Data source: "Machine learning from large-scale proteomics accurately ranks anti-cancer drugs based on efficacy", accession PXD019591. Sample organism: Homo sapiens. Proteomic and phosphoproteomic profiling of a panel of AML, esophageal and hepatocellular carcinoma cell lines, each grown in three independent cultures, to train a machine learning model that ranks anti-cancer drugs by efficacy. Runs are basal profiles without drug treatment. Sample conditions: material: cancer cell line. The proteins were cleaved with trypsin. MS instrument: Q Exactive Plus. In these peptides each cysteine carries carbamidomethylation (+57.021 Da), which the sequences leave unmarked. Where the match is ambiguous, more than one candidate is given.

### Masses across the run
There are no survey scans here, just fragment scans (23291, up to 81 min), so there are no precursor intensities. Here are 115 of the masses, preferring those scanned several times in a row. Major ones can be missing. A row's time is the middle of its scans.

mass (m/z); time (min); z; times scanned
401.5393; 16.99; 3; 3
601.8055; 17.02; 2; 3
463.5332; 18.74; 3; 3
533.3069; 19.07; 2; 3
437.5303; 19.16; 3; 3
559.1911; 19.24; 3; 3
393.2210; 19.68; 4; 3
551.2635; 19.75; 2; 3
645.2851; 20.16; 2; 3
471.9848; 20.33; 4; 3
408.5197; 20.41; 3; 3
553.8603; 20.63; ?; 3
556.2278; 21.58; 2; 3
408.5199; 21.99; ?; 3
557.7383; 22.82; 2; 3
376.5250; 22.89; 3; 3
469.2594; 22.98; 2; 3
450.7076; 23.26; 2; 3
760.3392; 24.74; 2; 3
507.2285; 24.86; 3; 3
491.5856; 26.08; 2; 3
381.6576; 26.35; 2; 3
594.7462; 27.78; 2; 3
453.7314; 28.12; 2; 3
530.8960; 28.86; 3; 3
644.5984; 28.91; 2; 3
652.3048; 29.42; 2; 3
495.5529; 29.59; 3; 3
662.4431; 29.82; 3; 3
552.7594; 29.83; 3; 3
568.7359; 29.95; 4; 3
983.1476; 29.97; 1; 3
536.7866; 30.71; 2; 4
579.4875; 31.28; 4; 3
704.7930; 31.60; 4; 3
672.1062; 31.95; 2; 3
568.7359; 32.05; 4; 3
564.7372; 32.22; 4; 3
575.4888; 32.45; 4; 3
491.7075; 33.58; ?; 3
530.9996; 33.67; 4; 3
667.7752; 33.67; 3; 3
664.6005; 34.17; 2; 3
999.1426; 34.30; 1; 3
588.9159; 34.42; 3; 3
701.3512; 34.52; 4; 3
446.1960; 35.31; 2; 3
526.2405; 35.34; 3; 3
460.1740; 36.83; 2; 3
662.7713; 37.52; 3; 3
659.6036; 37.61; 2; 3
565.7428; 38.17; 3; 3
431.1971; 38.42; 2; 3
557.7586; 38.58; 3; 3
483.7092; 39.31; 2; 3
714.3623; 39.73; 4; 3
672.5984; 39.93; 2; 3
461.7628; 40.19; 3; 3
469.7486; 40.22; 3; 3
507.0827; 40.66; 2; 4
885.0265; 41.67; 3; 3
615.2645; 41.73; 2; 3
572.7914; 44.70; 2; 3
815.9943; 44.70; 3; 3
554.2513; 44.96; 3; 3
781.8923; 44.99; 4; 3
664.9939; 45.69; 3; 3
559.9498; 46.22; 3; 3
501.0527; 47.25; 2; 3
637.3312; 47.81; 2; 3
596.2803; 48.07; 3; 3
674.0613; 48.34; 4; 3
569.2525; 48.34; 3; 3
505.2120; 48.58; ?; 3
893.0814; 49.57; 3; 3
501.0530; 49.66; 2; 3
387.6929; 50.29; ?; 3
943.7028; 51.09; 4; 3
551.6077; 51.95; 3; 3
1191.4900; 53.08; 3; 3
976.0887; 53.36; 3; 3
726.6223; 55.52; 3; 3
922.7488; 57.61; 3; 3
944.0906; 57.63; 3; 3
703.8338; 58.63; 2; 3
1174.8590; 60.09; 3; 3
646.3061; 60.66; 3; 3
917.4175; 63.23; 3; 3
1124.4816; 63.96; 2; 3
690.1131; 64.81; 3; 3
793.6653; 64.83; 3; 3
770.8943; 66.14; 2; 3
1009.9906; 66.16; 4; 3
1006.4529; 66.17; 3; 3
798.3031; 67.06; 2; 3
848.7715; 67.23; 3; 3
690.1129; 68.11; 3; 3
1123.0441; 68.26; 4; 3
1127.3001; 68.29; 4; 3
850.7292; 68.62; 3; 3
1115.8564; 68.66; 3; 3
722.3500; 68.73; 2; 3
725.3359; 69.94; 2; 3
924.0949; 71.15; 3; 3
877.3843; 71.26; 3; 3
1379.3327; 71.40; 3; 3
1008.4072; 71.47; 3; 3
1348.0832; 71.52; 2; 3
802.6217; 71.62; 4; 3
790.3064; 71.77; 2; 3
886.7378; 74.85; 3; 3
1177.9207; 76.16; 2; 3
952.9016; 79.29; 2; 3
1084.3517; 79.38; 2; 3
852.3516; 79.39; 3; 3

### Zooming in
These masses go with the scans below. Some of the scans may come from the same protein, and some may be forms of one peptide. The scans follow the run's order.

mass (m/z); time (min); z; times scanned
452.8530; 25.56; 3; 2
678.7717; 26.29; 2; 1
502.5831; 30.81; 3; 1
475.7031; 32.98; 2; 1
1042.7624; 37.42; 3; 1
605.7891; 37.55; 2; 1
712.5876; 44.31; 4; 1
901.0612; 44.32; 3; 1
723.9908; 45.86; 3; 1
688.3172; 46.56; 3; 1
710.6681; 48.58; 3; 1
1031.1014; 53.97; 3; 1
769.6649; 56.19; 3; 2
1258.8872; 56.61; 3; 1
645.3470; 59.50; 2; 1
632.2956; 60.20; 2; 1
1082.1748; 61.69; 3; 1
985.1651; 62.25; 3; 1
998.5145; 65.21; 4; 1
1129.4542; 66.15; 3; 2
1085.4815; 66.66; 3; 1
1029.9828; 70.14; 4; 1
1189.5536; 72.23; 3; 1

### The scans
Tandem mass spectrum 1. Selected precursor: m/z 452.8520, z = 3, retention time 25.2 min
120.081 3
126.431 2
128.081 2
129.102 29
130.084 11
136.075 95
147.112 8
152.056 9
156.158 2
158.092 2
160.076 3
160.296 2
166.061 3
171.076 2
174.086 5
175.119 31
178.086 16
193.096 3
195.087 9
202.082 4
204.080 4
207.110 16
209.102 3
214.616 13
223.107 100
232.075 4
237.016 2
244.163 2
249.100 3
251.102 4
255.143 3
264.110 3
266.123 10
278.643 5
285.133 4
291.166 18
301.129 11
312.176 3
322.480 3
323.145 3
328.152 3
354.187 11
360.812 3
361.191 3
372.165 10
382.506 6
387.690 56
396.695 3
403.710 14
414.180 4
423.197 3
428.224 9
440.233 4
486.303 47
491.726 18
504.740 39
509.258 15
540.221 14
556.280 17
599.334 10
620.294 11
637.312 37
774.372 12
Explained peaks: 136.08 -> Imm-Y; 129.10 -> y1-H2O; 291.17 -> y3; 491.73 -> y10-H3PO4^2; 556.28 -> y6; 540.22 -> b5-H3PO4; 214.62 -> y4^2; 130.08 -> y1-NH3; 266.12 -> int. GAH; 428.22 -> y4; 147.11 -> y1; 278.64 -> y6^2; 414.18 -> b3; 423.20 -> y9-H3PO4^2; 360.81 -> y10^3; 323.15 -> int. GAHG
Best hit: [Acetyl]-AYHS[Phospho]GYGAHGSK
Assignment confidence: 0.98
From: Protein YIF1A (YIF1A, O95070)

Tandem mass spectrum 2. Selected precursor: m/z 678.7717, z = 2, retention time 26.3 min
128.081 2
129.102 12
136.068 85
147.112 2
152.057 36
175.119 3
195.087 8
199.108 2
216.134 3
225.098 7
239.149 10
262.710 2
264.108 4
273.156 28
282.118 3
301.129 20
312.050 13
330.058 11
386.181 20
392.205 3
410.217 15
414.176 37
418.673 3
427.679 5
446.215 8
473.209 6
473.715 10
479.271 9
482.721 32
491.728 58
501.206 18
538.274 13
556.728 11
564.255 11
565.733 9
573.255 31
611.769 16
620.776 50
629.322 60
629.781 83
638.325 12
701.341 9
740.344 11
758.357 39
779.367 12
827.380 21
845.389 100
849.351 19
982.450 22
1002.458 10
Explained peaks: 845.39 -> y9-H3PO4; 629.78 -> parent-H3PO4^2; 491.73 -> y10-H3PO4^2; 758.36 -> y8-H3PO4; 414.18 -> b3; 573.26 -> y11-H3PO4^2; 273.16 -> y3-H3PO4; 982.45 -> y10-H3PO4; 386.18 -> a3; 301.13 -> int. YH; 849.35 -> b8; 501.21 -> b4; 410.22 -> y4-H3PO4; 538.27 -> y6-H3PO4; 129.10 -> y1-H2O; 556.73 -> b11-H3PO4^2; 701.34 -> y7-H3PO4; 195.09 -> int. HG; 225.10 -> int. HS; 264.11 -> int. HSG-H2O; 216.13 -> y2-H3PO4; 282.12 -> int. HSG; 147.11 -> y1
Best hit: [Acetyl]-AYHSGYGAHGS[Phospho]K
Assignment confidence: 0.99
From: Protein YIF1A (YIF1A, O95070)

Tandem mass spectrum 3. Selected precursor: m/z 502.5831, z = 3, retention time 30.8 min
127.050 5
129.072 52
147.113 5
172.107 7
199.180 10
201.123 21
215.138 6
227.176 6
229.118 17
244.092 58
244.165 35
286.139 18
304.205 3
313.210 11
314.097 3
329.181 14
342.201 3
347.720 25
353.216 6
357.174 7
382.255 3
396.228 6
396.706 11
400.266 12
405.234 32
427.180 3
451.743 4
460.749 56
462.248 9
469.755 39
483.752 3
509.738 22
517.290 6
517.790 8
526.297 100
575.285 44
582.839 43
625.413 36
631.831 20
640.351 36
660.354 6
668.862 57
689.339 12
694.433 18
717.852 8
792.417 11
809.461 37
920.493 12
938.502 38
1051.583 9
Explained peaks: 526.30 -> y9-H3PO4^2; 244.09 -> b3; 668.86 -> y12-H3PO4^2; 575.29 -> y9^2; 582.84 -> y10-H3PO4^2; 469.76 -> y8-H3PO4^2; 938.50 -> y8-H3PO4; 809.46 -> y7-H3PO4; 625.41 -> y5; 640.35 -> y11-H3PO4^2; 244.17 -> y2; 405.23 -> y7-H3PO4^2; 347.72 -> y6-H3PO4^2; 509.74 -> y8-H2O^2; 201.12 -> int. DL-CO; 631.83 -> y10^2; 694.43 -> y6-H3PO4; 286.14 -> int. GDL; 229.12 -> int. DL; 329.18 -> a4; 400.27 -> y3; 689.34 -> y11^2; 313.21 -> y5^2; 792.42 -> y6; 396.71 -> y6^2; 199.18 -> int. LL-CO; 1051.58 -> y9-H3PO4; 717.85 -> y12^2; 357.17 -> b4; 227.18 -> int. LL; 147.11 -> y1; 342.20 -> int. DLL; 382.26 -> y3-H2O
Best hit: AGDLLEDS[Phospho]PKRPK
Assignment confidence: 0.99
From: Hepatoma-derived growth factor (HDGF, P51858)

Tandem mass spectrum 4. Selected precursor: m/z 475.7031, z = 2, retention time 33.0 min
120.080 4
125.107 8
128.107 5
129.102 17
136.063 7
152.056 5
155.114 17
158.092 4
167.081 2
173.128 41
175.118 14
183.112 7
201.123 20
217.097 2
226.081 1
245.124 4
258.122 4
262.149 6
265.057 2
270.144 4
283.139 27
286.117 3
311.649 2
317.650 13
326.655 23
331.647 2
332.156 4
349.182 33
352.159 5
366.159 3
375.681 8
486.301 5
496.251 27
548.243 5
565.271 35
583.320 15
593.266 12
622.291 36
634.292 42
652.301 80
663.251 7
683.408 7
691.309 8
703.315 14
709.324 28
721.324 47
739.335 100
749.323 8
Explained peaks: 739.34 -> y7-H3PO4; 652.30 -> y6-H3PO4; 173.13 -> a2; 565.27 -> y5-H3PO4; 349.18 -> y3; 283.14 -> y5-H3PO4^2; 496.25 -> y4; 326.66 -> y6-H3PO4^2; 201.12 -> b2; 175.12 -> y1; 183.11 -> b2-H2O; 663.25 -> y5; 262.15 -> y2; 245.12 -> y2-NH3; 120.08 -> Imm-F; 158.09 -> y1-NH3; 332.16 -> y3-NH3; 270.14 -> b3-H2O
Best hit: LSSS[Phospho]FSSR
Assignment confidence: 0.99
From: Bromodomain adjacent to zinc finger domain protein 1A (BAZ1A, Q9NRL2)

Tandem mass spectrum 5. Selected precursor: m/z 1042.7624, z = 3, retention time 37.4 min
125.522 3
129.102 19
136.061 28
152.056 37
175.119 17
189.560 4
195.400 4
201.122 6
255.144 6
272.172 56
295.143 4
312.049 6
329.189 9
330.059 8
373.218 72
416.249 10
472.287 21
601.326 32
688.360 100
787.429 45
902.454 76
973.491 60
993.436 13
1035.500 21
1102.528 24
Explained peaks: 688.36 -> y6; 902.45 -> y8; 373.22 -> y3; 973.49 -> y9; 272.17 -> y2; 787.43 -> y7; 601.33 -> y5; 1102.53 -> y10; 472.29 -> y4; 1035.50 -> b11; 175.12 -> y1; 416.25 -> b4; 201.12 -> int. VT; 255.14 -> y2-NH3
Best hit: KVTSPSSSSSSSSSDSES[Phospho]DDEADVSEVTPR
Assignment confidence: 0.20
Runners-up: KVTSPSSSSSSSSSDS[Phospho]ESDDEADVSEVTPR (0.15); KVTSPSSSSSSSSS[Phospho]DSESDDEADVSEVTPR (0.10); KVTSPSSSSSSS[Phospho]SSDSESDDEADVSEVTPR (0.10)
Positional isomers that this scan does not fully resolve.
From: Isoform 2 of NADH dehydrogenase [ubiquinone] flavoprotein 3, mitochondrial (NDUFV3, P56181-2), if the peptide is right

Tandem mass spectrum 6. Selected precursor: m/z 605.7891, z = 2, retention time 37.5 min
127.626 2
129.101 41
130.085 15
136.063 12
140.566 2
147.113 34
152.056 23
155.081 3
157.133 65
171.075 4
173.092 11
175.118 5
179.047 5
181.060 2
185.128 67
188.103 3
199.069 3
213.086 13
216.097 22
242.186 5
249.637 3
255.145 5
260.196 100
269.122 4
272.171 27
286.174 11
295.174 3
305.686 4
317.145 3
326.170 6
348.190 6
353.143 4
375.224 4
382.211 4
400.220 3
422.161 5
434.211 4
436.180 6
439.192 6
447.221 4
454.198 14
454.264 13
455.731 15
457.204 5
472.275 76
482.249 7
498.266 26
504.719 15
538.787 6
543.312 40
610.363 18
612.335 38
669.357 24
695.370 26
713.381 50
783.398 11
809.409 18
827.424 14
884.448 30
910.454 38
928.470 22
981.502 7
Explained peaks: 260.20 -> y2; 472.28 -> y4; 185.13 -> b2; 157.13 -> a2; 713.38 -> y7-H3PO4; 129.10 -> y1-H2O; 543.31 -> y5; 612.34 -> y6-H3PO4; 147.11 -> y1; 928.47 -> y9-H3PO4; 216.10 -> int. TN; 504.72 -> y9-H2O^2; 130.09 -> y1-NH3; 827.42 -> y8-H3PO4; 454.20 -> y8-H2O^2; 213.09 -> int. PD; 454.26 -> y4-H2O; 286.17 -> b3; 173.09 -> int. AT; 326.17 -> int. PDL; 242.19 -> y2-H2O; 382.21 -> b4-H2O; 375.22 -> y3; 188.10 -> int. TN-CO; 400.22 -> b4; 317.15 -> int. TNT; 155.08 -> int. AT-H2O
Best hit: LATNTS[Phospho]APDLK
Assignment confidence: 0.90
Runners-up: LATNT[Phospho]SAPDLK (0.05)
Positional isomers that this scan does not fully resolve.
From: Microtubule-associated protein 4 (MAP4, P27816)

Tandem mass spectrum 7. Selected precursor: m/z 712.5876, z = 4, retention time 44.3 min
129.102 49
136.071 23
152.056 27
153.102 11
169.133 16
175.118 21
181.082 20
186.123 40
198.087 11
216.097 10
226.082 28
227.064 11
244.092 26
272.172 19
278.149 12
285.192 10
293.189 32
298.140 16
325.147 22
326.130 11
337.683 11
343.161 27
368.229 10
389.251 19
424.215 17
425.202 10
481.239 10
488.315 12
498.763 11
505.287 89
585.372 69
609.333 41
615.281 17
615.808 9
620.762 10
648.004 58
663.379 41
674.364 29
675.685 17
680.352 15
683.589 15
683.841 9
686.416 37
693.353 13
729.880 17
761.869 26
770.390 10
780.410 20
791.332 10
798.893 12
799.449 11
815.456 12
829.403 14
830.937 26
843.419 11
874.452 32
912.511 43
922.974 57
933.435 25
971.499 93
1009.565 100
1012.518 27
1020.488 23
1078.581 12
Explained peaks: 1009.57 -> y9; 971.50 -> y19-H3PO4^2; 505.29 -> y9^2; 585.37 -> y5; 922.97 -> y18-H3PO4^2; 912.51 -> y8; 609.33 -> b6-H2O; 186.12 -> y3-H2O^2; 686.42 -> y6; 874.45 -> y17-H3PO4^2; 293.19 -> y5^2; 226.08 -> b2-H2O; 343.16 -> b3; 244.09 -> b2; 830.94 -> y16-H3PO4^2; 1020.49 -> y19^2; 325.15 -> b3-H2O; 175.12 -> y1; 780.41 -> y15-H3PO4^2; 389.25 -> y3; 424.22 -> b4-H2O; 729.88 -> y14-H3PO4^2; 680.35 -> y13-H3PO4^2; 829.40 -> y15^2; 488.32 -> y4; 815.46 -> y7; 1078.58 -> y10-H3PO4; 326.13 -> b3-NH3; 227.06 -> b2-NH3; 285.19 -> int. VGK; 216.10 -> a2; 425.20 -> b4-NH3; 791.33 -> b7-NH3; 481.24 -> b5-H2O
Best hit: QDVVGKT[Phospho]PPSTTVGSHS[Phospho]PPETPVLTR
Assignment confidence: 0.85
Runners-up: QDVVGKT[Phospho]PPSTTVGS[Phospho]HSPPETPVLTR (0.10)
Positional isomers that this scan does not fully resolve.
From: MYND-type zinc finger-containing chromatin reader ZMYND8 (ZMYND8, Q9ULU4)

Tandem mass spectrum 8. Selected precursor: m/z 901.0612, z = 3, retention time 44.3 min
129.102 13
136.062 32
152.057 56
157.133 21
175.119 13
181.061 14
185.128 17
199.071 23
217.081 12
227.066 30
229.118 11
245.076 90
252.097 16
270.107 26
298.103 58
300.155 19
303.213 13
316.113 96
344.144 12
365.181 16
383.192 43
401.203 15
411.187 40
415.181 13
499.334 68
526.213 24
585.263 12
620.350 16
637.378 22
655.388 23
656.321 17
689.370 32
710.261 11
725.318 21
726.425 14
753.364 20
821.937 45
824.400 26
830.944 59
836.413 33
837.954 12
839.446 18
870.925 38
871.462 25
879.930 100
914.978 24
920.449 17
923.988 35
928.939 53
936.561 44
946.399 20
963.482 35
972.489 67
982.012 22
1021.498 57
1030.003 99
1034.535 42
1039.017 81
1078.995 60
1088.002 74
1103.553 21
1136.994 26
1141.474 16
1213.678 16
Explained peaks: 879.93 -> y17-H3PO4^2; 316.11 -> b3; 245.08 -> b2; 1088.00 -> y21-H3PO4^2; 499.33 -> y4; 298.10 -> b3-H2O; 936.56 -> y9-H3PO4; 1034.54 -> y9; 411.19 -> b4-H2O; 836.41 -> y16-H3PO4^2; 227.07 -> b2-H2O; 824.40 -> y7; 1136.99 -> y21^2; 526.21 -> b5-H2O; 655.39 -> y6-H3PO4; 157.13 -> int. AL-CO; 1103.55 -> y10-H3PO4; 753.36 -> y6; 300.16 -> int. DAL; 185.13 -> int. AL; 920.45 -> y8-NH3; 726.43 -> y7-H3PO4; 129.10 -> y1-H2O; 415.18 -> int. DALD; 303.21 -> y2; 344.14 -> int. LDD; 217.08 -> a2; 229.12 -> int. LD
Best hit: EDALDDSVSSSSVHAS[Phospho]PLASS[Phospho]PVRK
Assignment confidence: 0.90
Runners-up: EDALDDSVSSSSVHAS[Phospho]PLAS[Phospho]SPVRK (0.10)
Positional isomers that this scan does not fully resolve.
From: E3 SUMO-protein ligase RanBP2 (RANBP2, P49792) (or a close relative)

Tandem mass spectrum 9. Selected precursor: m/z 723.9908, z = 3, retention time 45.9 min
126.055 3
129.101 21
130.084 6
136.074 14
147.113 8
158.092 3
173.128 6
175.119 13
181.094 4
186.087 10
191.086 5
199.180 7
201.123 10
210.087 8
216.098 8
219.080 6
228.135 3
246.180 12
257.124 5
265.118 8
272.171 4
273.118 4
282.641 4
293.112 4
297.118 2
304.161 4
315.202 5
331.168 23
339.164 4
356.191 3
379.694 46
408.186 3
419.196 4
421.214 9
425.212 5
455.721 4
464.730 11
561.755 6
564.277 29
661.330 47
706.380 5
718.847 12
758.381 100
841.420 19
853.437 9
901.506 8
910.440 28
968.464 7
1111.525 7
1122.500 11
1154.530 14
Explained peaks: 758.38 -> y6; 661.33 -> y5; 379.69 -> y6^2; 564.28 -> y4; 331.17 -> y5^2; 841.42 -> y7-H3PO4; 136.07 -> Imm-Y; 175.12 -> y1; 464.73 -> y8-H3PO4^2; 186.09 -> int. QG; 201.12 -> b2; 421.21 -> y7-H3PO4^2; 265.12 -> int. YE-CO; 216.10 -> int. SQ; 219.08 -> int. SM; 173.13 -> a2; 191.09 -> int. SM-CO; 257.12 -> int. QGA; 273.12 -> int. SQG; 293.11 -> int. YE; 419.20 -> b4; 304.16 -> y2; 282.64 -> y4^2; 228.14 -> int. GAV; 158.09 -> y1-NH3; 356.19 -> int. QGAV
Best hit: LSMSQGAVANANST[Phospho]PPPYER
Assignment confidence: 0.85
From: RNA-binding protein 14 (RBM14, Q96PK6)

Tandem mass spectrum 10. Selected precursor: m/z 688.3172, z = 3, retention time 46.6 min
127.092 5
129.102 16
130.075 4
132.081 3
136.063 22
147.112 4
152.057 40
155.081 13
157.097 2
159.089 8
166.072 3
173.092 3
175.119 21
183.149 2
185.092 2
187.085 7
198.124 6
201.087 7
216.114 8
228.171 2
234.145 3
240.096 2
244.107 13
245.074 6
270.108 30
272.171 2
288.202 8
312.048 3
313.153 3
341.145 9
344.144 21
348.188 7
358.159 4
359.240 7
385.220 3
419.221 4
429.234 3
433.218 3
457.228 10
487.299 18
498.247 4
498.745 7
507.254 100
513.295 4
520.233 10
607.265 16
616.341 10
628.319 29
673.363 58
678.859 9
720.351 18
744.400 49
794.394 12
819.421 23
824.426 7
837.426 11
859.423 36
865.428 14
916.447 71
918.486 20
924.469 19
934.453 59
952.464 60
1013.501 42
Explained peaks: 507.25 -> y10^2; 916.45 -> y9; 952.46 -> b9-H3PO4; 673.36 -> y6; 744.40 -> y7; 1013.50 -> y10; 859.42 -> y8; 270.11 -> int. PGD; 628.32 -> b5; 175.12 -> y1; 487.30 -> y4; 865.43 -> b8-H3PO4; 244.11 -> b2; 155.08 -> int. PG; 794.39 -> b7-H3PO4; 616.34 -> y5; 341.15 -> int. PGDA; 159.09 -> Imm-W; 288.20 -> y2; 216.11 -> a2; 359.24 -> y3; 498.75 -> y10-NH3^2; 513.30 -> b4; 498.25 -> y10-H2O^2; 385.22 -> int. LRD; 433.22 -> b8-H3PO4^2; 313.15 -> int. ASPG; 185.09 -> int. SP; 157.10 -> int. SP-CO
Best hit: GWLRDPS[Phospho]ASPGDAGEQAIR
Assignment confidence: 0.90
Runners-up: GWLRDPSAS[Phospho]PGDAGEQAIR (0.05)
Positional isomers that this scan does not fully resolve.
From: Vinculin (VCL, P18206)
Another precursor seems to contribute: VDEIVVLSGDNSK, 2+, precursor 687.86. Ions: 147.11 -> y1; 234.15 -> y2; 344.14 -> b3; 348.19 -> y3; 457.23 -> b4; 520.23 -> y5; 607.27 -> y6; 720.35 -> y7; 819.42 -> y8; 918.49 -> y9

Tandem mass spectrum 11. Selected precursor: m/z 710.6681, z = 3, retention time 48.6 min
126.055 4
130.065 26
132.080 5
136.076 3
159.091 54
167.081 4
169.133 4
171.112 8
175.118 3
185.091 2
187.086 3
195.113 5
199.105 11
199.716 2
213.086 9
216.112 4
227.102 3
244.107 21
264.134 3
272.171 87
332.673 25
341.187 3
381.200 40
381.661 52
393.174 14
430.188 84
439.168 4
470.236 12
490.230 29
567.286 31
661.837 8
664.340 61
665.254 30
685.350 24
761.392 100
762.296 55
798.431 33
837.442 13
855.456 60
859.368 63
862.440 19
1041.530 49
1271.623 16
Explained peaks: 761.39 -> y7-H3PO4; 272.17 -> y2; 430.19 -> y7^2; 859.37 -> y7; 664.34 -> y6-H3PO4; 855.46 -> b9; 159.09 -> Imm-W; 381.66 -> y6^2; 1041.53 -> b10; 381.20 -> y7-H3PO4^2; 798.43 -> b8; 567.29 -> y5-H3PO4; 332.67 -> y6-H3PO4^2; 685.35 -> b7; 244.11 -> int. GW; 862.44 -> y8-H3PO4; 1271.62 -> b12; 837.44 -> b9-H2O; 470.24 -> y4-H3PO4; 199.11 -> int. TP; 171.11 -> int. IG; 195.11 -> int. PP; 167.08 -> int. SP-H2O; 216.11 -> int. GW-CO; 439.17 -> y3; 175.12 -> y1; 341.19 -> y3-H3PO4; 227.10 -> int. PE; 185.09 -> int. SP
Best hit: KGSPVSEIGWETPPPES[Phospho]PR
Assignment confidence: 0.99
From: Beta-1-syntrophin (SNTB1, Q13884)

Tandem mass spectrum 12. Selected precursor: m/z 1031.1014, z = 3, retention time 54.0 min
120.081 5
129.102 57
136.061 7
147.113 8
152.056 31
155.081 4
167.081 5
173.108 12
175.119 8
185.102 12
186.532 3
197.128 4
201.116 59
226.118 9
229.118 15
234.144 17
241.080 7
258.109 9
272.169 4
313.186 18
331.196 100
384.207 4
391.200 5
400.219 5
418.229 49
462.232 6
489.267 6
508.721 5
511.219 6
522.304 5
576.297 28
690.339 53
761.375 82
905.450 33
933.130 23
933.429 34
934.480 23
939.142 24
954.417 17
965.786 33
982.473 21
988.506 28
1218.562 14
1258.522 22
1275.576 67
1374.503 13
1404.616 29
Explained peaks: 331.20 -> y3; 761.38 -> y8; 1275.58 -> y13; 129.10 -> y1-H2O; 690.34 -> y7; 418.23 -> y4; 1404.62 -> y14; 576.30 -> y6; 988.51 -> y10; 313.19 -> y3-H2O; 234.14 -> y2; 229.12 -> b2; 1218.56 -> y12; 1374.50 -> b11; 258.11 -> int. EQ; 147.11 -> y1; 489.27 -> y5; 400.22 -> y4-H2O; 120.08 -> Imm-F
Best hit: DIKFDDS[Phospho]DTEQIAEEGDDNLANSASPSK
Assignment confidence: 0.70
Runners-up: DIKFDDSDT[Phospho]EQIAEEGDDNLANSASPSK (0.30)
Positional isomers that this scan does not fully resolve.
From: 1-phosphatidylinositol 3-phosphate 5-kinase (PIKFYVE, Q9Y2I7)

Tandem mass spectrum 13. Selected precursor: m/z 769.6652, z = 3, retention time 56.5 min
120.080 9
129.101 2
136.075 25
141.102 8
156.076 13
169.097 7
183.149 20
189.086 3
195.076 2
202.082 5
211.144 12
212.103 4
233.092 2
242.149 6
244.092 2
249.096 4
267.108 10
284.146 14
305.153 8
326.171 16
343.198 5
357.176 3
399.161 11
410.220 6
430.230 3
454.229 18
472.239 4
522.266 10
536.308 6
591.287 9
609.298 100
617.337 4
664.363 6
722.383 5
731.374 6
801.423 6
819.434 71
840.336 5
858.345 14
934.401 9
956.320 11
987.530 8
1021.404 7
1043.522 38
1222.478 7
Explained peaks: 609.30 -> y5; 819.43 -> y7; 136.08 -> Imm-Y; 183.15 -> int. PL-CO; 454.23 -> int. PLDQ; 326.17 -> int. PLD; 858.35 -> b8-H3PO4; 156.08 -> y1; 211.14 -> int. PL; 399.16 -> y3; 956.32 -> b8; 267.11 -> y2-NH3; 591.29 -> y5-H2O; 141.10 -> int. PA-CO; 987.53 -> y9; 305.15 -> y5^2; 169.10 -> int. PA; 1021.40 -> b9-H3PO4; 1222.48 -> b11-H3PO4; 664.36 -> int. PLPLDQ; 536.31 -> int. PLPLD; 242.15 -> int. LQ; 410.22 -> y7^2; 801.42 -> y7-H2O; 343.20 -> int. TLQ; 722.38 -> y6; 202.08 -> int. SN; 212.10 -> int. NP; 430.23 -> b4; 357.18 -> int. LQD; 189.09 -> b2; 244.09 -> int. QD
Best hit: STLQDS[Phospho]DEYSNPAPLPLDQH
Assignment confidence: 0.95
From: Leupaxin (LPXN, O60711)

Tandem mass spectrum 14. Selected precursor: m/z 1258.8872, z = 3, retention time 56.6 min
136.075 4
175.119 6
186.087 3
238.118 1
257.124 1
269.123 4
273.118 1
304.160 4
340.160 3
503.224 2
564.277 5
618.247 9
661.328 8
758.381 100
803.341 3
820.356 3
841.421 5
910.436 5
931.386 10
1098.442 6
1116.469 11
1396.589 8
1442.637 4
Relative to scan 9, the neutral mass is about 1604.69 Da heavier. Shared peaks include scan 9's y1, y2, y4, y5 and y6.
Explained peaks: 758.38 -> y6; 1116.47 -> b12; 931.39 -> b10; 618.25 -> int. PGNAYD; 1396.59 -> y12; 661.33 -> y5; 175.12 -> y1; 564.28 -> y4; 841.42 -> y7-H3PO4; 269.12 -> int. PGN; 304.16 -> y2; 136.08 -> Imm-Y; 1442.64 -> b16; 186.09 -> b2; 340.16 -> b4; 503.22 -> int. PGNAY; 257.12 -> int. AGQ; 273.12 -> int. SQG
Best hit: GQPGNAYDGAGQPSAAYLSMSQGAVANANST[Phospho]PPPYER
Assignment confidence: 0.80
Runners-up: GQPGNAYDGAGQPSAAYLSMSQGAVANANS[Phospho]TPPPYER (0.10)
Positional isomers that this scan does not fully resolve.
From: RNA-binding protein 14 (RBM14, Q96PK6)

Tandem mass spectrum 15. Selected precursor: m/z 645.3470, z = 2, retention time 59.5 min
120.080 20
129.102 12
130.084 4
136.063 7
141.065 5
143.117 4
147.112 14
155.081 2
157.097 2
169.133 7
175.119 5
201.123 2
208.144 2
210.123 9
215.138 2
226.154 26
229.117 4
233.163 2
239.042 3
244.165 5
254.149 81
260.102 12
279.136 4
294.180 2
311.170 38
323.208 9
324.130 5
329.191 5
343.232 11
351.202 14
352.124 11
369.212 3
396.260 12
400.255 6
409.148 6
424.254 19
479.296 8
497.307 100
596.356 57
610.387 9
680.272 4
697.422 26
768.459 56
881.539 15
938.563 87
Explained peaks: 497.31 -> y5; 938.56 -> y10; 254.15 -> b3-H3PO4; 596.36 -> parent-H3PO4^2; 768.46 -> y8; 311.17 -> b4-H3PO4; 697.42 -> y7; 424.25 -> b5-H3PO4; 881.54 -> y9; 147.11 -> y1; 351.20 -> int. PGPV; 129.10 -> y1-H2O; 343.23 -> y3; 352.12 -> b3; 610.39 -> y6; 400.26 -> y4; 409.15 -> b4; 324.13 -> a3; 141.07 -> b2-H3PO4; 130.08 -> y1-NH3; 369.21 -> int. ASLP; 239.04 -> b2; 155.08 -> int. PG; 201.12 -> int. SL
Best hit: T[Phospho]GLGLASLPGPVK
Assignment confidence: 0.99
From: SURP and G-patch domain-containing protein 1 (SUGP1, Q8IWZ8)

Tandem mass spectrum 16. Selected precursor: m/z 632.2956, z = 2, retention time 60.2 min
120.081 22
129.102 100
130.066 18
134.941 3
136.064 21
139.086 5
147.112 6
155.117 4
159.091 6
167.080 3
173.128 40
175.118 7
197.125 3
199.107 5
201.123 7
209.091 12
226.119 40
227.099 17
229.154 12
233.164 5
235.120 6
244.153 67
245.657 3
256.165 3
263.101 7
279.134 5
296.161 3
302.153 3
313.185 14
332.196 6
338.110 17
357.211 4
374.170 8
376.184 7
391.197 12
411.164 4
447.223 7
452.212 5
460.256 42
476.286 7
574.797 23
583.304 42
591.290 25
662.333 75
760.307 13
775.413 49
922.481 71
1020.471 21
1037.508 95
Explained peaks: 129.10 -> y1-H2O; 1037.51 -> y9-H3PO4; 662.33 -> y6-H3PO4; 922.48 -> y8-H3PO4; 775.41 -> y7-H3PO4; 583.30 -> parent-H3PO4^2; 460.26 -> y4-H3PO4; 226.12 -> b2-H2O; 591.29 -> y5-H3PO4; 120.08 -> Imm-F; 1020.47 -> y8; 227.10 -> b2-NH3; 313.19 -> y3-H3PO4; 760.31 -> y6; 391.20 -> b3; 374.17 -> b3-NH3; 263.10 -> int. DF; 376.18 -> int. DFL; 447.22 -> int. DFLA; 147.11 -> y1; 332.20 -> int. FLA; 411.16 -> y3
Best hit: KDFLAMFS[Phospho]PK
Assignment confidence: 0.99
From: Leupaxin (LPXN, O60711)

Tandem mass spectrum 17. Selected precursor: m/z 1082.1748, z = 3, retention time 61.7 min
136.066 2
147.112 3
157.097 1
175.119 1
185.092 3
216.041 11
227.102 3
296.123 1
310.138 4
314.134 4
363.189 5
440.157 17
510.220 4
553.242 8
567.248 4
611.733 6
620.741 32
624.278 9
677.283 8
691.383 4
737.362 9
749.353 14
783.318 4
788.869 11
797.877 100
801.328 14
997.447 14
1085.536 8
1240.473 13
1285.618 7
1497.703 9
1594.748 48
Explained peaks: 797.88 -> y15^2; 1594.75 -> y15; 440.16 -> int. PVY[Phospho]; 801.33 -> b8; 997.45 -> b10; 749.35 -> y14^2; 1240.47 -> b11; 216.04 -> Imm-Y(ph); 788.87 -> y15-H2O^2; 1497.70 -> y14; 624.28 -> int. PVY[Phospho]LA; 737.36 -> int. PVY[Phospho]LAL; 553.24 -> int. PVY[Phospho]L; 1085.54 -> y10; 1285.62 -> y12; 363.19 -> y3; 783.32 -> b8-H2O; 314.13 -> b3; 510.22 -> int. PPDAE; 310.14 -> int. PPD; 185.09 -> b2; 227.10 -> int. PE; 147.11 -> y1; 296.12 -> b3-H2O; 157.10 -> a2
Best hit: SPEEGAETPVY[Phospho]LALLPPDAEGPHGQFVSEK
Assignment confidence: 0.85
From: Carbonyl reductase [NADPH] 1 (CBR1, P16152)

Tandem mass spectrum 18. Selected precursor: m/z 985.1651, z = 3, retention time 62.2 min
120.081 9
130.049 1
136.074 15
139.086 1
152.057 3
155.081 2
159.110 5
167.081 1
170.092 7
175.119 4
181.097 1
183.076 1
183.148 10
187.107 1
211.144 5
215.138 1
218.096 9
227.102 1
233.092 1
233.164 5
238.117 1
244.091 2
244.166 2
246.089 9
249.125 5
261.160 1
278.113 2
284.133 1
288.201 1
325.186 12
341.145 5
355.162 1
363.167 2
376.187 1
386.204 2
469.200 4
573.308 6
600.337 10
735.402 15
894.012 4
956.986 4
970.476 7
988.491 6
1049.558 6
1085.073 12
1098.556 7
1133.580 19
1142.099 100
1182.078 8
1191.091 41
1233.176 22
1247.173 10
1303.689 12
Explained peaks: 1142.10 -> b21-H3PO4^2; 1191.09 -> b21^2; 325.19 -> int. PQV; 1085.07 -> b20-H3PO4^2; 183.15 -> int. PI-CO; 1247.17 -> b23-H3PO4^2; 246.09 -> int. NM; 218.10 -> int. NM-CO; 120.08 -> Imm-F; 1182.08 -> b21-H2O^2; 1098.56 -> b19^2; 1049.56 -> b19-H3PO4^2; 573.31 -> y5; 249.13 -> y2; 211.14 -> int. PI; 233.16 -> a2; 956.99 -> b16^2; 244.09 -> int. DQ; 363.17 -> y3; 155.08 -> int. PG; 355.16 -> int. PGEA; 376.19 -> b3; 261.16 -> b2
Best hit: LFDQQLS[Phospho]PGLRPRPQVPGEANPINMV
Assignment confidence: 0.90
From: Phosphatidylinositol 3,4,5-trisphosphate 5-phosphatase 1 (INPP5D, Q92835)

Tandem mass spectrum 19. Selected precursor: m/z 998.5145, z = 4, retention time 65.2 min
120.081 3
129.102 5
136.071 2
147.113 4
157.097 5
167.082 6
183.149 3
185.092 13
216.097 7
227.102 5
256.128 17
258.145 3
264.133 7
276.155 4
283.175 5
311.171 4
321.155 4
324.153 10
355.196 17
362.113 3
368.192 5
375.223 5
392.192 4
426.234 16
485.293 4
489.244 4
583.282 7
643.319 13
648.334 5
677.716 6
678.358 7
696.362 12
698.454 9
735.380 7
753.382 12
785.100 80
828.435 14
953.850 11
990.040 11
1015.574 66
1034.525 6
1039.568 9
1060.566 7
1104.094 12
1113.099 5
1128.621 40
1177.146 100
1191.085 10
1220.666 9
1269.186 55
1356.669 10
Explained peaks: 1177.15 -> y21^2; 785.10 -> y21^3; 1015.57 -> y18^2; 1269.19 -> y23^2; 1128.62 -> y20^2; 256.13 -> int. APS; 185.09 -> int. PS; 753.38 -> b10-H2O; 696.36 -> b9-H2O; 953.85 -> y27^3; 324.15 -> int. PPE; 1220.67 -> y22^2; 583.28 -> b8-H2O; 216.10 -> b3; 1034.53 -> b13-H3PO4; 167.08 -> int. PS-H2O; 129.10 -> y1-H2O; 375.22 -> y3; 227.10 -> int. PE; 157.10 -> int. PS-CO; 368.19 -> b5-H2O; 147.11 -> y1; 311.17 -> b4-H2O; 276.16 -> y2; 362.11 -> int. PPS[Phospho]; 120.08 -> Imm-F; 258.15 -> y2-H2O
Best hit: GGTLGGGTLGPPS[Phospho]PPGAPSPPEPGGEIELVFRPHPLLVEK
Assignment confidence: 0.55
Runners-up: GGTLGGGT[Phospho]LGPPSPPGAPSPPEPGGEIELVFRPHPLLVEK (0.30); GGT[Phospho]LGGGTLGPPSPPGAPSPPEPGGEIELVFRPHPLLVEK (0.05)
Positional isomers that this scan does not fully resolve.
From: E3 ubiquitin-protein ligase RING1 (RING1, Q06587)

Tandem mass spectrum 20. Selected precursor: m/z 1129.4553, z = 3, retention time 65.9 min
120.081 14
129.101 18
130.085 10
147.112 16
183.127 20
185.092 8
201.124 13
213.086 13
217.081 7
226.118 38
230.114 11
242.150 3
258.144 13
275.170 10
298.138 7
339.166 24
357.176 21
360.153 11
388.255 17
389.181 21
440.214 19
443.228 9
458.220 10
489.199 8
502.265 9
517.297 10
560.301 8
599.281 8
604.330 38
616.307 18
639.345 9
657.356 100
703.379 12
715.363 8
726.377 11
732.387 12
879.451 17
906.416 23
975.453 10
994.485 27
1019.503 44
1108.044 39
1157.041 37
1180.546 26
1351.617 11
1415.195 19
Explained peaks: 1019.50 -> b9; 604.33 -> y5; 994.49 -> y8; 1180.55 -> y10; 129.10 -> y1-H2O; 388.26 -> y3; 879.45 -> y7; 147.11 -> y1; 120.08 -> Imm-F; 258.14 -> y2-NH3; 703.38 -> b6; 732.39 -> y6; 1351.62 -> y12; 130.09 -> y1-NH3; 275.17 -> y2; 517.30 -> y4; 443.23 -> int. PPTF; 715.36 -> y6-NH3
Best hit: LPPTFFCGVCS[Phospho]DTDEDNGNGEDFQSELQK
Assignment confidence: 0.50
Runners-up: LPPTFFCGVCSDT[Phospho]DEDNGNGEDFQSELQK (0.40)
Positional isomers that this scan does not fully resolve.
From: E3 SUMO-protein ligase RanBP2 (RANBP2, P49792)

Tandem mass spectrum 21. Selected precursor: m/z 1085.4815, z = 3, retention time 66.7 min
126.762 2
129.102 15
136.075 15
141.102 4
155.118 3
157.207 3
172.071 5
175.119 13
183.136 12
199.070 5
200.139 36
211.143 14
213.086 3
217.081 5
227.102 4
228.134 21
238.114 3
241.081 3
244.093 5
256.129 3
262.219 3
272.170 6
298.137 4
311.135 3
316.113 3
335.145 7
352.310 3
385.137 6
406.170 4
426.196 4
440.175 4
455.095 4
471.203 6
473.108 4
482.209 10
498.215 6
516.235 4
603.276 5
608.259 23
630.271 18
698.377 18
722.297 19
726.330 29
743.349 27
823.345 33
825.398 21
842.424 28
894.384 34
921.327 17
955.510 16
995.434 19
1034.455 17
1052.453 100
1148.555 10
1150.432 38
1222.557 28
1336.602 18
Explained peaks: 1052.45 -> y10-H3PO4; 1150.43 -> y10; 200.14 -> a2; 894.38 -> y8-H3PO4; 823.35 -> y7-H3PO4; 726.33 -> b7-NH3; 842.42 -> b8; 1222.56 -> y12-H3PO4; 743.35 -> b7; 608.26 -> y5-H3PO4; 825.40 -> b8-NH3; 228.13 -> b2; 995.43 -> y9-H3PO4; 722.30 -> y6-H3PO4; 1336.60 -> y13-H3PO4; 630.27 -> b6; 921.33 -> y7; 955.51 -> b9; 136.08 -> Imm-Y; 175.12 -> y1; 335.15 -> y2; 217.08 -> int. SE; 172.07 -> int. NG; 199.07 -> int. SE-H2O; 426.20 -> b4-H2O; 406.17 -> int. AYNG; 298.14 -> b3-NH3; 316.11 -> int. EDA
Best hit: NLSEDALVLSSEEGAAAYNGIGTATNGS[Phospho]FCR
Assignment confidence: 0.99
From: Beta-1-syntrophin (SNTB1, Q13884)

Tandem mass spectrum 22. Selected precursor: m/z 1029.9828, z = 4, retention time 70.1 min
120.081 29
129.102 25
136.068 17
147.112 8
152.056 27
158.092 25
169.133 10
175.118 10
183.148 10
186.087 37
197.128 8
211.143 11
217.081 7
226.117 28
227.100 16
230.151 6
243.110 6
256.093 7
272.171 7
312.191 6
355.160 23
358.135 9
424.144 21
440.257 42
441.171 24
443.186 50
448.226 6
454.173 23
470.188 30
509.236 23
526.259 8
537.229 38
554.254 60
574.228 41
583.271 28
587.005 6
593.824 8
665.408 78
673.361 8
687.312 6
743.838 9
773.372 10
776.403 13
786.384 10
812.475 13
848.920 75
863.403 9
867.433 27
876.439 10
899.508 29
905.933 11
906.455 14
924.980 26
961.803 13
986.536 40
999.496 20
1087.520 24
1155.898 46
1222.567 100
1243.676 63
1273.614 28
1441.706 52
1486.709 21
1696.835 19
Explained peaks: 1222.57 -> y21^2; 665.41 -> y6; 848.92 -> y15^2; 1243.68 -> y12; 554.25 -> b6-H3PO4; 1155.90 -> y30^3; 440.26 -> y4; 986.54 -> y9; 186.09 -> b2; 470.19 -> int. PQED; 120.08 -> Imm-F; 899.51 -> y8; 226.12 -> int. PQ; 583.27 -> int. PQEDL; 158.09 -> a2; 441.17 -> b5-H3PO4; 355.16 -> int. PQE; 454.17 -> int. PLY[Phospho]; 1486.71 -> y13; 999.50 -> y26^3; 1696.84 -> y15; 227.10 -> int. PE; 961.80 -> y25^3; 812.48 -> y7; 211.14 -> int. LP; 905.93 -> y16^2; 175.12 -> y1; 183.15 -> int. LP-CO; 358.14 -> b4; 593.82 -> y11^2; 272.17 -> y2; 312.19 -> int. PLT; 230.15 -> int. TK; 243.11 -> b3
Best hit: NAGDT[Phospho]LPQEDLPLTKPEMFENPLY[Phospho]GSLSSFPKPAPR
Assignment confidence: 0.90
Runners-up: NAGDTLPQEDLPLT[Phospho]KPEMFENPLY[Phospho]GSLSSFPKPAPR (0.05)
Positional isomers that this scan does not fully resolve.
From: Phosphatidylinositol 3,4,5-trisphosphate 5-phosphatase 1 (INPP5D, Q92835)

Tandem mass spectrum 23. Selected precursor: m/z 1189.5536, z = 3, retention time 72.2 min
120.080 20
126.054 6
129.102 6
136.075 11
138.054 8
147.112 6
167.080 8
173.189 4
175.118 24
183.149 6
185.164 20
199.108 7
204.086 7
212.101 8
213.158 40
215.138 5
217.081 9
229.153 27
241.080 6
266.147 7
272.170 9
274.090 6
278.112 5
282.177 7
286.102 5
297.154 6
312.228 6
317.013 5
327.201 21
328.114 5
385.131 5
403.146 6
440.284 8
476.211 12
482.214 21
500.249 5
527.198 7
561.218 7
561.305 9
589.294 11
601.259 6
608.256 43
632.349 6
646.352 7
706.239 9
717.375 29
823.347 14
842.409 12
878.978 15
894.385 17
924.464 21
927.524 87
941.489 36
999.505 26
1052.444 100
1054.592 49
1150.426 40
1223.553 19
Explained peaks: 1052.44 -> y10-H3PO4; 608.26 -> y5-H3PO4; 1150.43 -> y10; 213.16 -> b2; 941.49 -> b9; 175.12 -> y1; 924.46 -> b9-NH3; 482.21 -> y3; 327.20 -> int. LVN; 185.16 -> a2; 120.08 -> Imm-F; 894.39 -> y8-H3PO4; 823.35 -> y7-H3PO4; 136.08 -> Imm-Y; 706.24 -> y5; 217.08 -> int. SE; 440.28 -> int. LVNL; 403.15 -> int. SEDA; 312.23 -> b3; 278.11 -> int. YN
Best hit: VLVNLSEDALVLSSEEGAAAYNGIGTATNGS[Phospho]FCR selected as M+1
Assignment confidence: 0.65
Runners-up: VLVNLSEDALVLSSEEGAAAYN[Deamidated]GIGTATNGS[Phospho]FCR (0.20)
The 1 Da shift has two readings: isotope or deamidation.
From: Beta-1-syntrophin (SNTB1, Q13884)

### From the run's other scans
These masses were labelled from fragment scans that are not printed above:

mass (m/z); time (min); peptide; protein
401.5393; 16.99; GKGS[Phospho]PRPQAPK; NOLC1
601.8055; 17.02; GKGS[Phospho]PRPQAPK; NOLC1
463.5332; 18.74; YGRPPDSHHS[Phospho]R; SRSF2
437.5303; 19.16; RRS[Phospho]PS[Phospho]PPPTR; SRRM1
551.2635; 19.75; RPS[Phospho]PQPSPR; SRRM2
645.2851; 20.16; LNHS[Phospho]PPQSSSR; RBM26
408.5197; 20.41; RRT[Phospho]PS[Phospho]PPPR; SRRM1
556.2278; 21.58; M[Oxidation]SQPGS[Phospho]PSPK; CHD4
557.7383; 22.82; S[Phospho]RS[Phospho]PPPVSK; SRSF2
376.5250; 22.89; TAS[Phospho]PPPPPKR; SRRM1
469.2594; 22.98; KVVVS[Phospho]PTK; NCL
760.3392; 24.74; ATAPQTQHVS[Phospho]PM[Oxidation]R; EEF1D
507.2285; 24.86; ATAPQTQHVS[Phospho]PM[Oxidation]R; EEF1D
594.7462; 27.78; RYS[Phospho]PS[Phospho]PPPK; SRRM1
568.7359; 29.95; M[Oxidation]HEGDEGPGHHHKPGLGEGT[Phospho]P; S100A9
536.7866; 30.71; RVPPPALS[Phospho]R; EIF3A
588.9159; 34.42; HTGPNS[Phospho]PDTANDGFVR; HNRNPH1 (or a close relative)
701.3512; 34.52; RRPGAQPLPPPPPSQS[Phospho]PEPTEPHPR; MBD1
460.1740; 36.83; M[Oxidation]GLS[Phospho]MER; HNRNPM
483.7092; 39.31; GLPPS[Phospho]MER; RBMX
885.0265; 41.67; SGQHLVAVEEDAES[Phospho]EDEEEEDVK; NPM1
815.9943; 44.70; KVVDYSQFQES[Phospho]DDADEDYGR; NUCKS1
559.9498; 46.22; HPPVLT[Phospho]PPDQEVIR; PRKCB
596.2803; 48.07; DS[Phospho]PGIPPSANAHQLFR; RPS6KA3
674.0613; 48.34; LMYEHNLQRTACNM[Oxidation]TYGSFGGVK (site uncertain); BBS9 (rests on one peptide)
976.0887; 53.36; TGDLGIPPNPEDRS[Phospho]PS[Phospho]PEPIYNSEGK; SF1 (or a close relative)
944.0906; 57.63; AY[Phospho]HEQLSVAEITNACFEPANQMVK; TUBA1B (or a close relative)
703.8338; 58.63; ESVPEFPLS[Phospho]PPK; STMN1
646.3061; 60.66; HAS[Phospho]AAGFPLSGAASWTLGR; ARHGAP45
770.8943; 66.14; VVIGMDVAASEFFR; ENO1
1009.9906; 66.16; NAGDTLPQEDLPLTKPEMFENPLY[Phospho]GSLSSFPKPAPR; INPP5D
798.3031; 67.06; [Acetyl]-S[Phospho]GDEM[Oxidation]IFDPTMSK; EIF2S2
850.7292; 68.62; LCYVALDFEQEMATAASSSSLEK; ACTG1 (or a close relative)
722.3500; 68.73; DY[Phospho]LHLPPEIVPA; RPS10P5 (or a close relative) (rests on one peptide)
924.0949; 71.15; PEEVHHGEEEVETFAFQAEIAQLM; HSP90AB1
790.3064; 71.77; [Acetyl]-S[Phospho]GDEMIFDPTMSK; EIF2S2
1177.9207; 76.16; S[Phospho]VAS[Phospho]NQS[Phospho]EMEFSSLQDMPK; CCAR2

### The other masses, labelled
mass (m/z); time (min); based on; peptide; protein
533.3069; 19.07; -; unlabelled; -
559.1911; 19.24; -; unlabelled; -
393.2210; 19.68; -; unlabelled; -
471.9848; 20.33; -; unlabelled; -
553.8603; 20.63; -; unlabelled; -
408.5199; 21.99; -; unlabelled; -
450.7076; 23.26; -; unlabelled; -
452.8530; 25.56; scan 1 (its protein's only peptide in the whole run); [Acetyl]-AYHS[Phospho]GYGAHGSK; YIF1A (rests on one peptide)
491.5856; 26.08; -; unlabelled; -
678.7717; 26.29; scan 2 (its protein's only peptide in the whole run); [Acetyl]-AYHSGYGAHGS[Phospho]K; YIF1A (rests on one peptide)
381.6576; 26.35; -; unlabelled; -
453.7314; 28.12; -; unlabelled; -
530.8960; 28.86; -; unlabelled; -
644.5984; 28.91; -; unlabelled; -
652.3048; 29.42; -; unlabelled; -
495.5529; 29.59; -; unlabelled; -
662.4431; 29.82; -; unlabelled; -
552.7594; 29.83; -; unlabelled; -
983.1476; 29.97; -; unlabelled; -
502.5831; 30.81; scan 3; AGDLLEDS[Phospho]PKRPK; HDGF
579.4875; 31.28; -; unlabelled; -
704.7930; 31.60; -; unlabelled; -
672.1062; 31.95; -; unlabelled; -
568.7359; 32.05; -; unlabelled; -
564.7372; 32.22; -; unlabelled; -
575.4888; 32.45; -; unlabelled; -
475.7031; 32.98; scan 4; LSSS[Phospho]FSSR; BAZ1A
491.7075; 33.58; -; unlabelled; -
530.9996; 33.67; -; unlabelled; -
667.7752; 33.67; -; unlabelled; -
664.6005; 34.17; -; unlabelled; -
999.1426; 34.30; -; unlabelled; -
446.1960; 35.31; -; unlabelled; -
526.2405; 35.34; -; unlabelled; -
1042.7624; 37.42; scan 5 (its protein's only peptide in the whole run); KVTSPSSSSSSSSSDSES[Phospho]DDEADVSEVTPR (only a guess); NDUFV3, if the peptide is right (rests on one peptide)
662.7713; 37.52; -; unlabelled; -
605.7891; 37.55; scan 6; LATNTS[Phospho]APDLK (site uncertain); MAP4
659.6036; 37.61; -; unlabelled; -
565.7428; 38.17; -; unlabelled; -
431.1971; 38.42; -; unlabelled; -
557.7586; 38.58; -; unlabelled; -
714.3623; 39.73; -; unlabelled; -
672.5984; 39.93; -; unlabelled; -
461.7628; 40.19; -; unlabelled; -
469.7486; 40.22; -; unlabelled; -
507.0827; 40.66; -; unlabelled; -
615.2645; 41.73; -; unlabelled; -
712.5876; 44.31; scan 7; QDVVGKT[Phospho]PPSTTVGSHS[Phospho]PPETPVLTR (site uncertain); ZMYND8
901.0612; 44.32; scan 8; EDALDDSVSSSSVHAS[Phospho]PLASS[Phospho]PVRK (site uncertain); RANBP2 (or a close relative)
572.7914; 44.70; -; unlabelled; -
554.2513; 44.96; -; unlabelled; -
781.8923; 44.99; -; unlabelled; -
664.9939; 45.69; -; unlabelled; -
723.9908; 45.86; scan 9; LSMSQGAVANANST[Phospho]PPPYER; RBM14
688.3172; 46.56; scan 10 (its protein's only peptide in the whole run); GWLRDPS[Phospho]ASPGDAGEQAIR (site uncertain); VCL (rests on one peptide)
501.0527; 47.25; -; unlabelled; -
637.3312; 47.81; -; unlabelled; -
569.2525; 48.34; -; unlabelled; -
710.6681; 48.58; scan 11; KGSPVSEIGWETPPPES[Phospho]PR; SNTB1
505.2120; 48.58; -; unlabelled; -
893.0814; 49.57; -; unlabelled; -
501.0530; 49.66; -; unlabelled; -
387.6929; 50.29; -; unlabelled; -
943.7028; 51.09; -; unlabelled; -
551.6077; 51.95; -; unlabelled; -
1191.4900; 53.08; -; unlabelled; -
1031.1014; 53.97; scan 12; DIKFDDS[Phospho]DTEQIAEEGDDNLANSASPSK (site uncertain); PIKFYVE
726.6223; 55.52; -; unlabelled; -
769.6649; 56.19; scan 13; STLQDS[Phospho]DEYSNPAPLPLDQH; LPXN
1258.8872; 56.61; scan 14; GQPGNAYDGAGQPSAAYLSMSQGAVANANST[Phospho]PPPYER (site uncertain); RBM14
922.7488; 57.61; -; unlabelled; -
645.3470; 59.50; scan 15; T[Phospho]GLGLASLPGPVK; SUGP1
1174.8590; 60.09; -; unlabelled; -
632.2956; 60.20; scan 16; KDFLAMFS[Phospho]PK; LPXN
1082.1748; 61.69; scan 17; SPEEGAETPVY[Phospho]LALLPPDAEGPHGQFVSEK; CBR1
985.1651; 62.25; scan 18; LFDQQLS[Phospho]PGLRPRPQVPGEANPINMV; INPP5D
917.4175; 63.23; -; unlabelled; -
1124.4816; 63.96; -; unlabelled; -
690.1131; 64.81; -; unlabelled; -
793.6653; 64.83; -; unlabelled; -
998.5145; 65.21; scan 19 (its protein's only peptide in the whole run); GGTLGGGTLGPPS[Phospho]PPGAPSPPEPGGEIELVFRPHPLLVEK (site uncertain); RING1 (rests on one peptide)
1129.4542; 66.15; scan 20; LPPTFFCGVCS[Phospho]DTDEDNGNGEDFQSELQK (site uncertain); RANBP2
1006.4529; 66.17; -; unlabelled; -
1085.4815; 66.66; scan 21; NLSEDALVLSSEEGAAAYNGIGTATNGS[Phospho]FCR; SNTB1
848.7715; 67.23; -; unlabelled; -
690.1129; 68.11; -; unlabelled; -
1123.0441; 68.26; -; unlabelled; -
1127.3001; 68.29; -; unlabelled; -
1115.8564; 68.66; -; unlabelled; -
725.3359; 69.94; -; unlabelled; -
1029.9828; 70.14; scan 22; NAGDT[Phospho]LPQEDLPLTKPEMFENPLY[Phospho]GSLSSFPKPAPR (site uncertain); INPP5D
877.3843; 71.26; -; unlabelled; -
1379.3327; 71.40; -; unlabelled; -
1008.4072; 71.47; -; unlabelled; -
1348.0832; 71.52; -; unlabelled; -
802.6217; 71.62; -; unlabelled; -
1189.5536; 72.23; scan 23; VLVNLSEDALVLSSEEGAAAYNGIGTATNGS[Phospho]FCR selected as M+1 (uncertain); SNTB1
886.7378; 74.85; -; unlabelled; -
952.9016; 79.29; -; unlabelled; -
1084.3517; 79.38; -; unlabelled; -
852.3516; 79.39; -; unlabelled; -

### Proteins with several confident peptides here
- Scans 8 and 20: 2 peptides of E3 SUMO-protein ligase RanBP2 (RANBP2, P49792). These scans cover residues 2231-2255 and 2731-2759 of its 3224 residues. 1 of the peptides could also come from a close relative.
- Scans 9 and 14: 2 peptides of RNA-binding protein 14 (RBM14, Q96PK6). These scans cover residues 542-578 of its 669 residues.
- Scans 11, 21 and 23: 3 peptides of Beta-1-syntrophin (SNTB1, Q13884). These scans cover residues 37-70 and 203-221 of its 538 residues.
- Scans 13 and 16: 2 peptides of Leupaxin (LPXN, O60711). These scans cover residues 14-33 and 260-269 of its 386 residues.
- Scans 18 and 22: 2 peptides of Phosphatidylinositol 3,4,5-trisphosphate 5-phosphatase 1 (INPP5D, Q92835). These scans cover residues 237-262 and 999-1034 of its 1189 residues.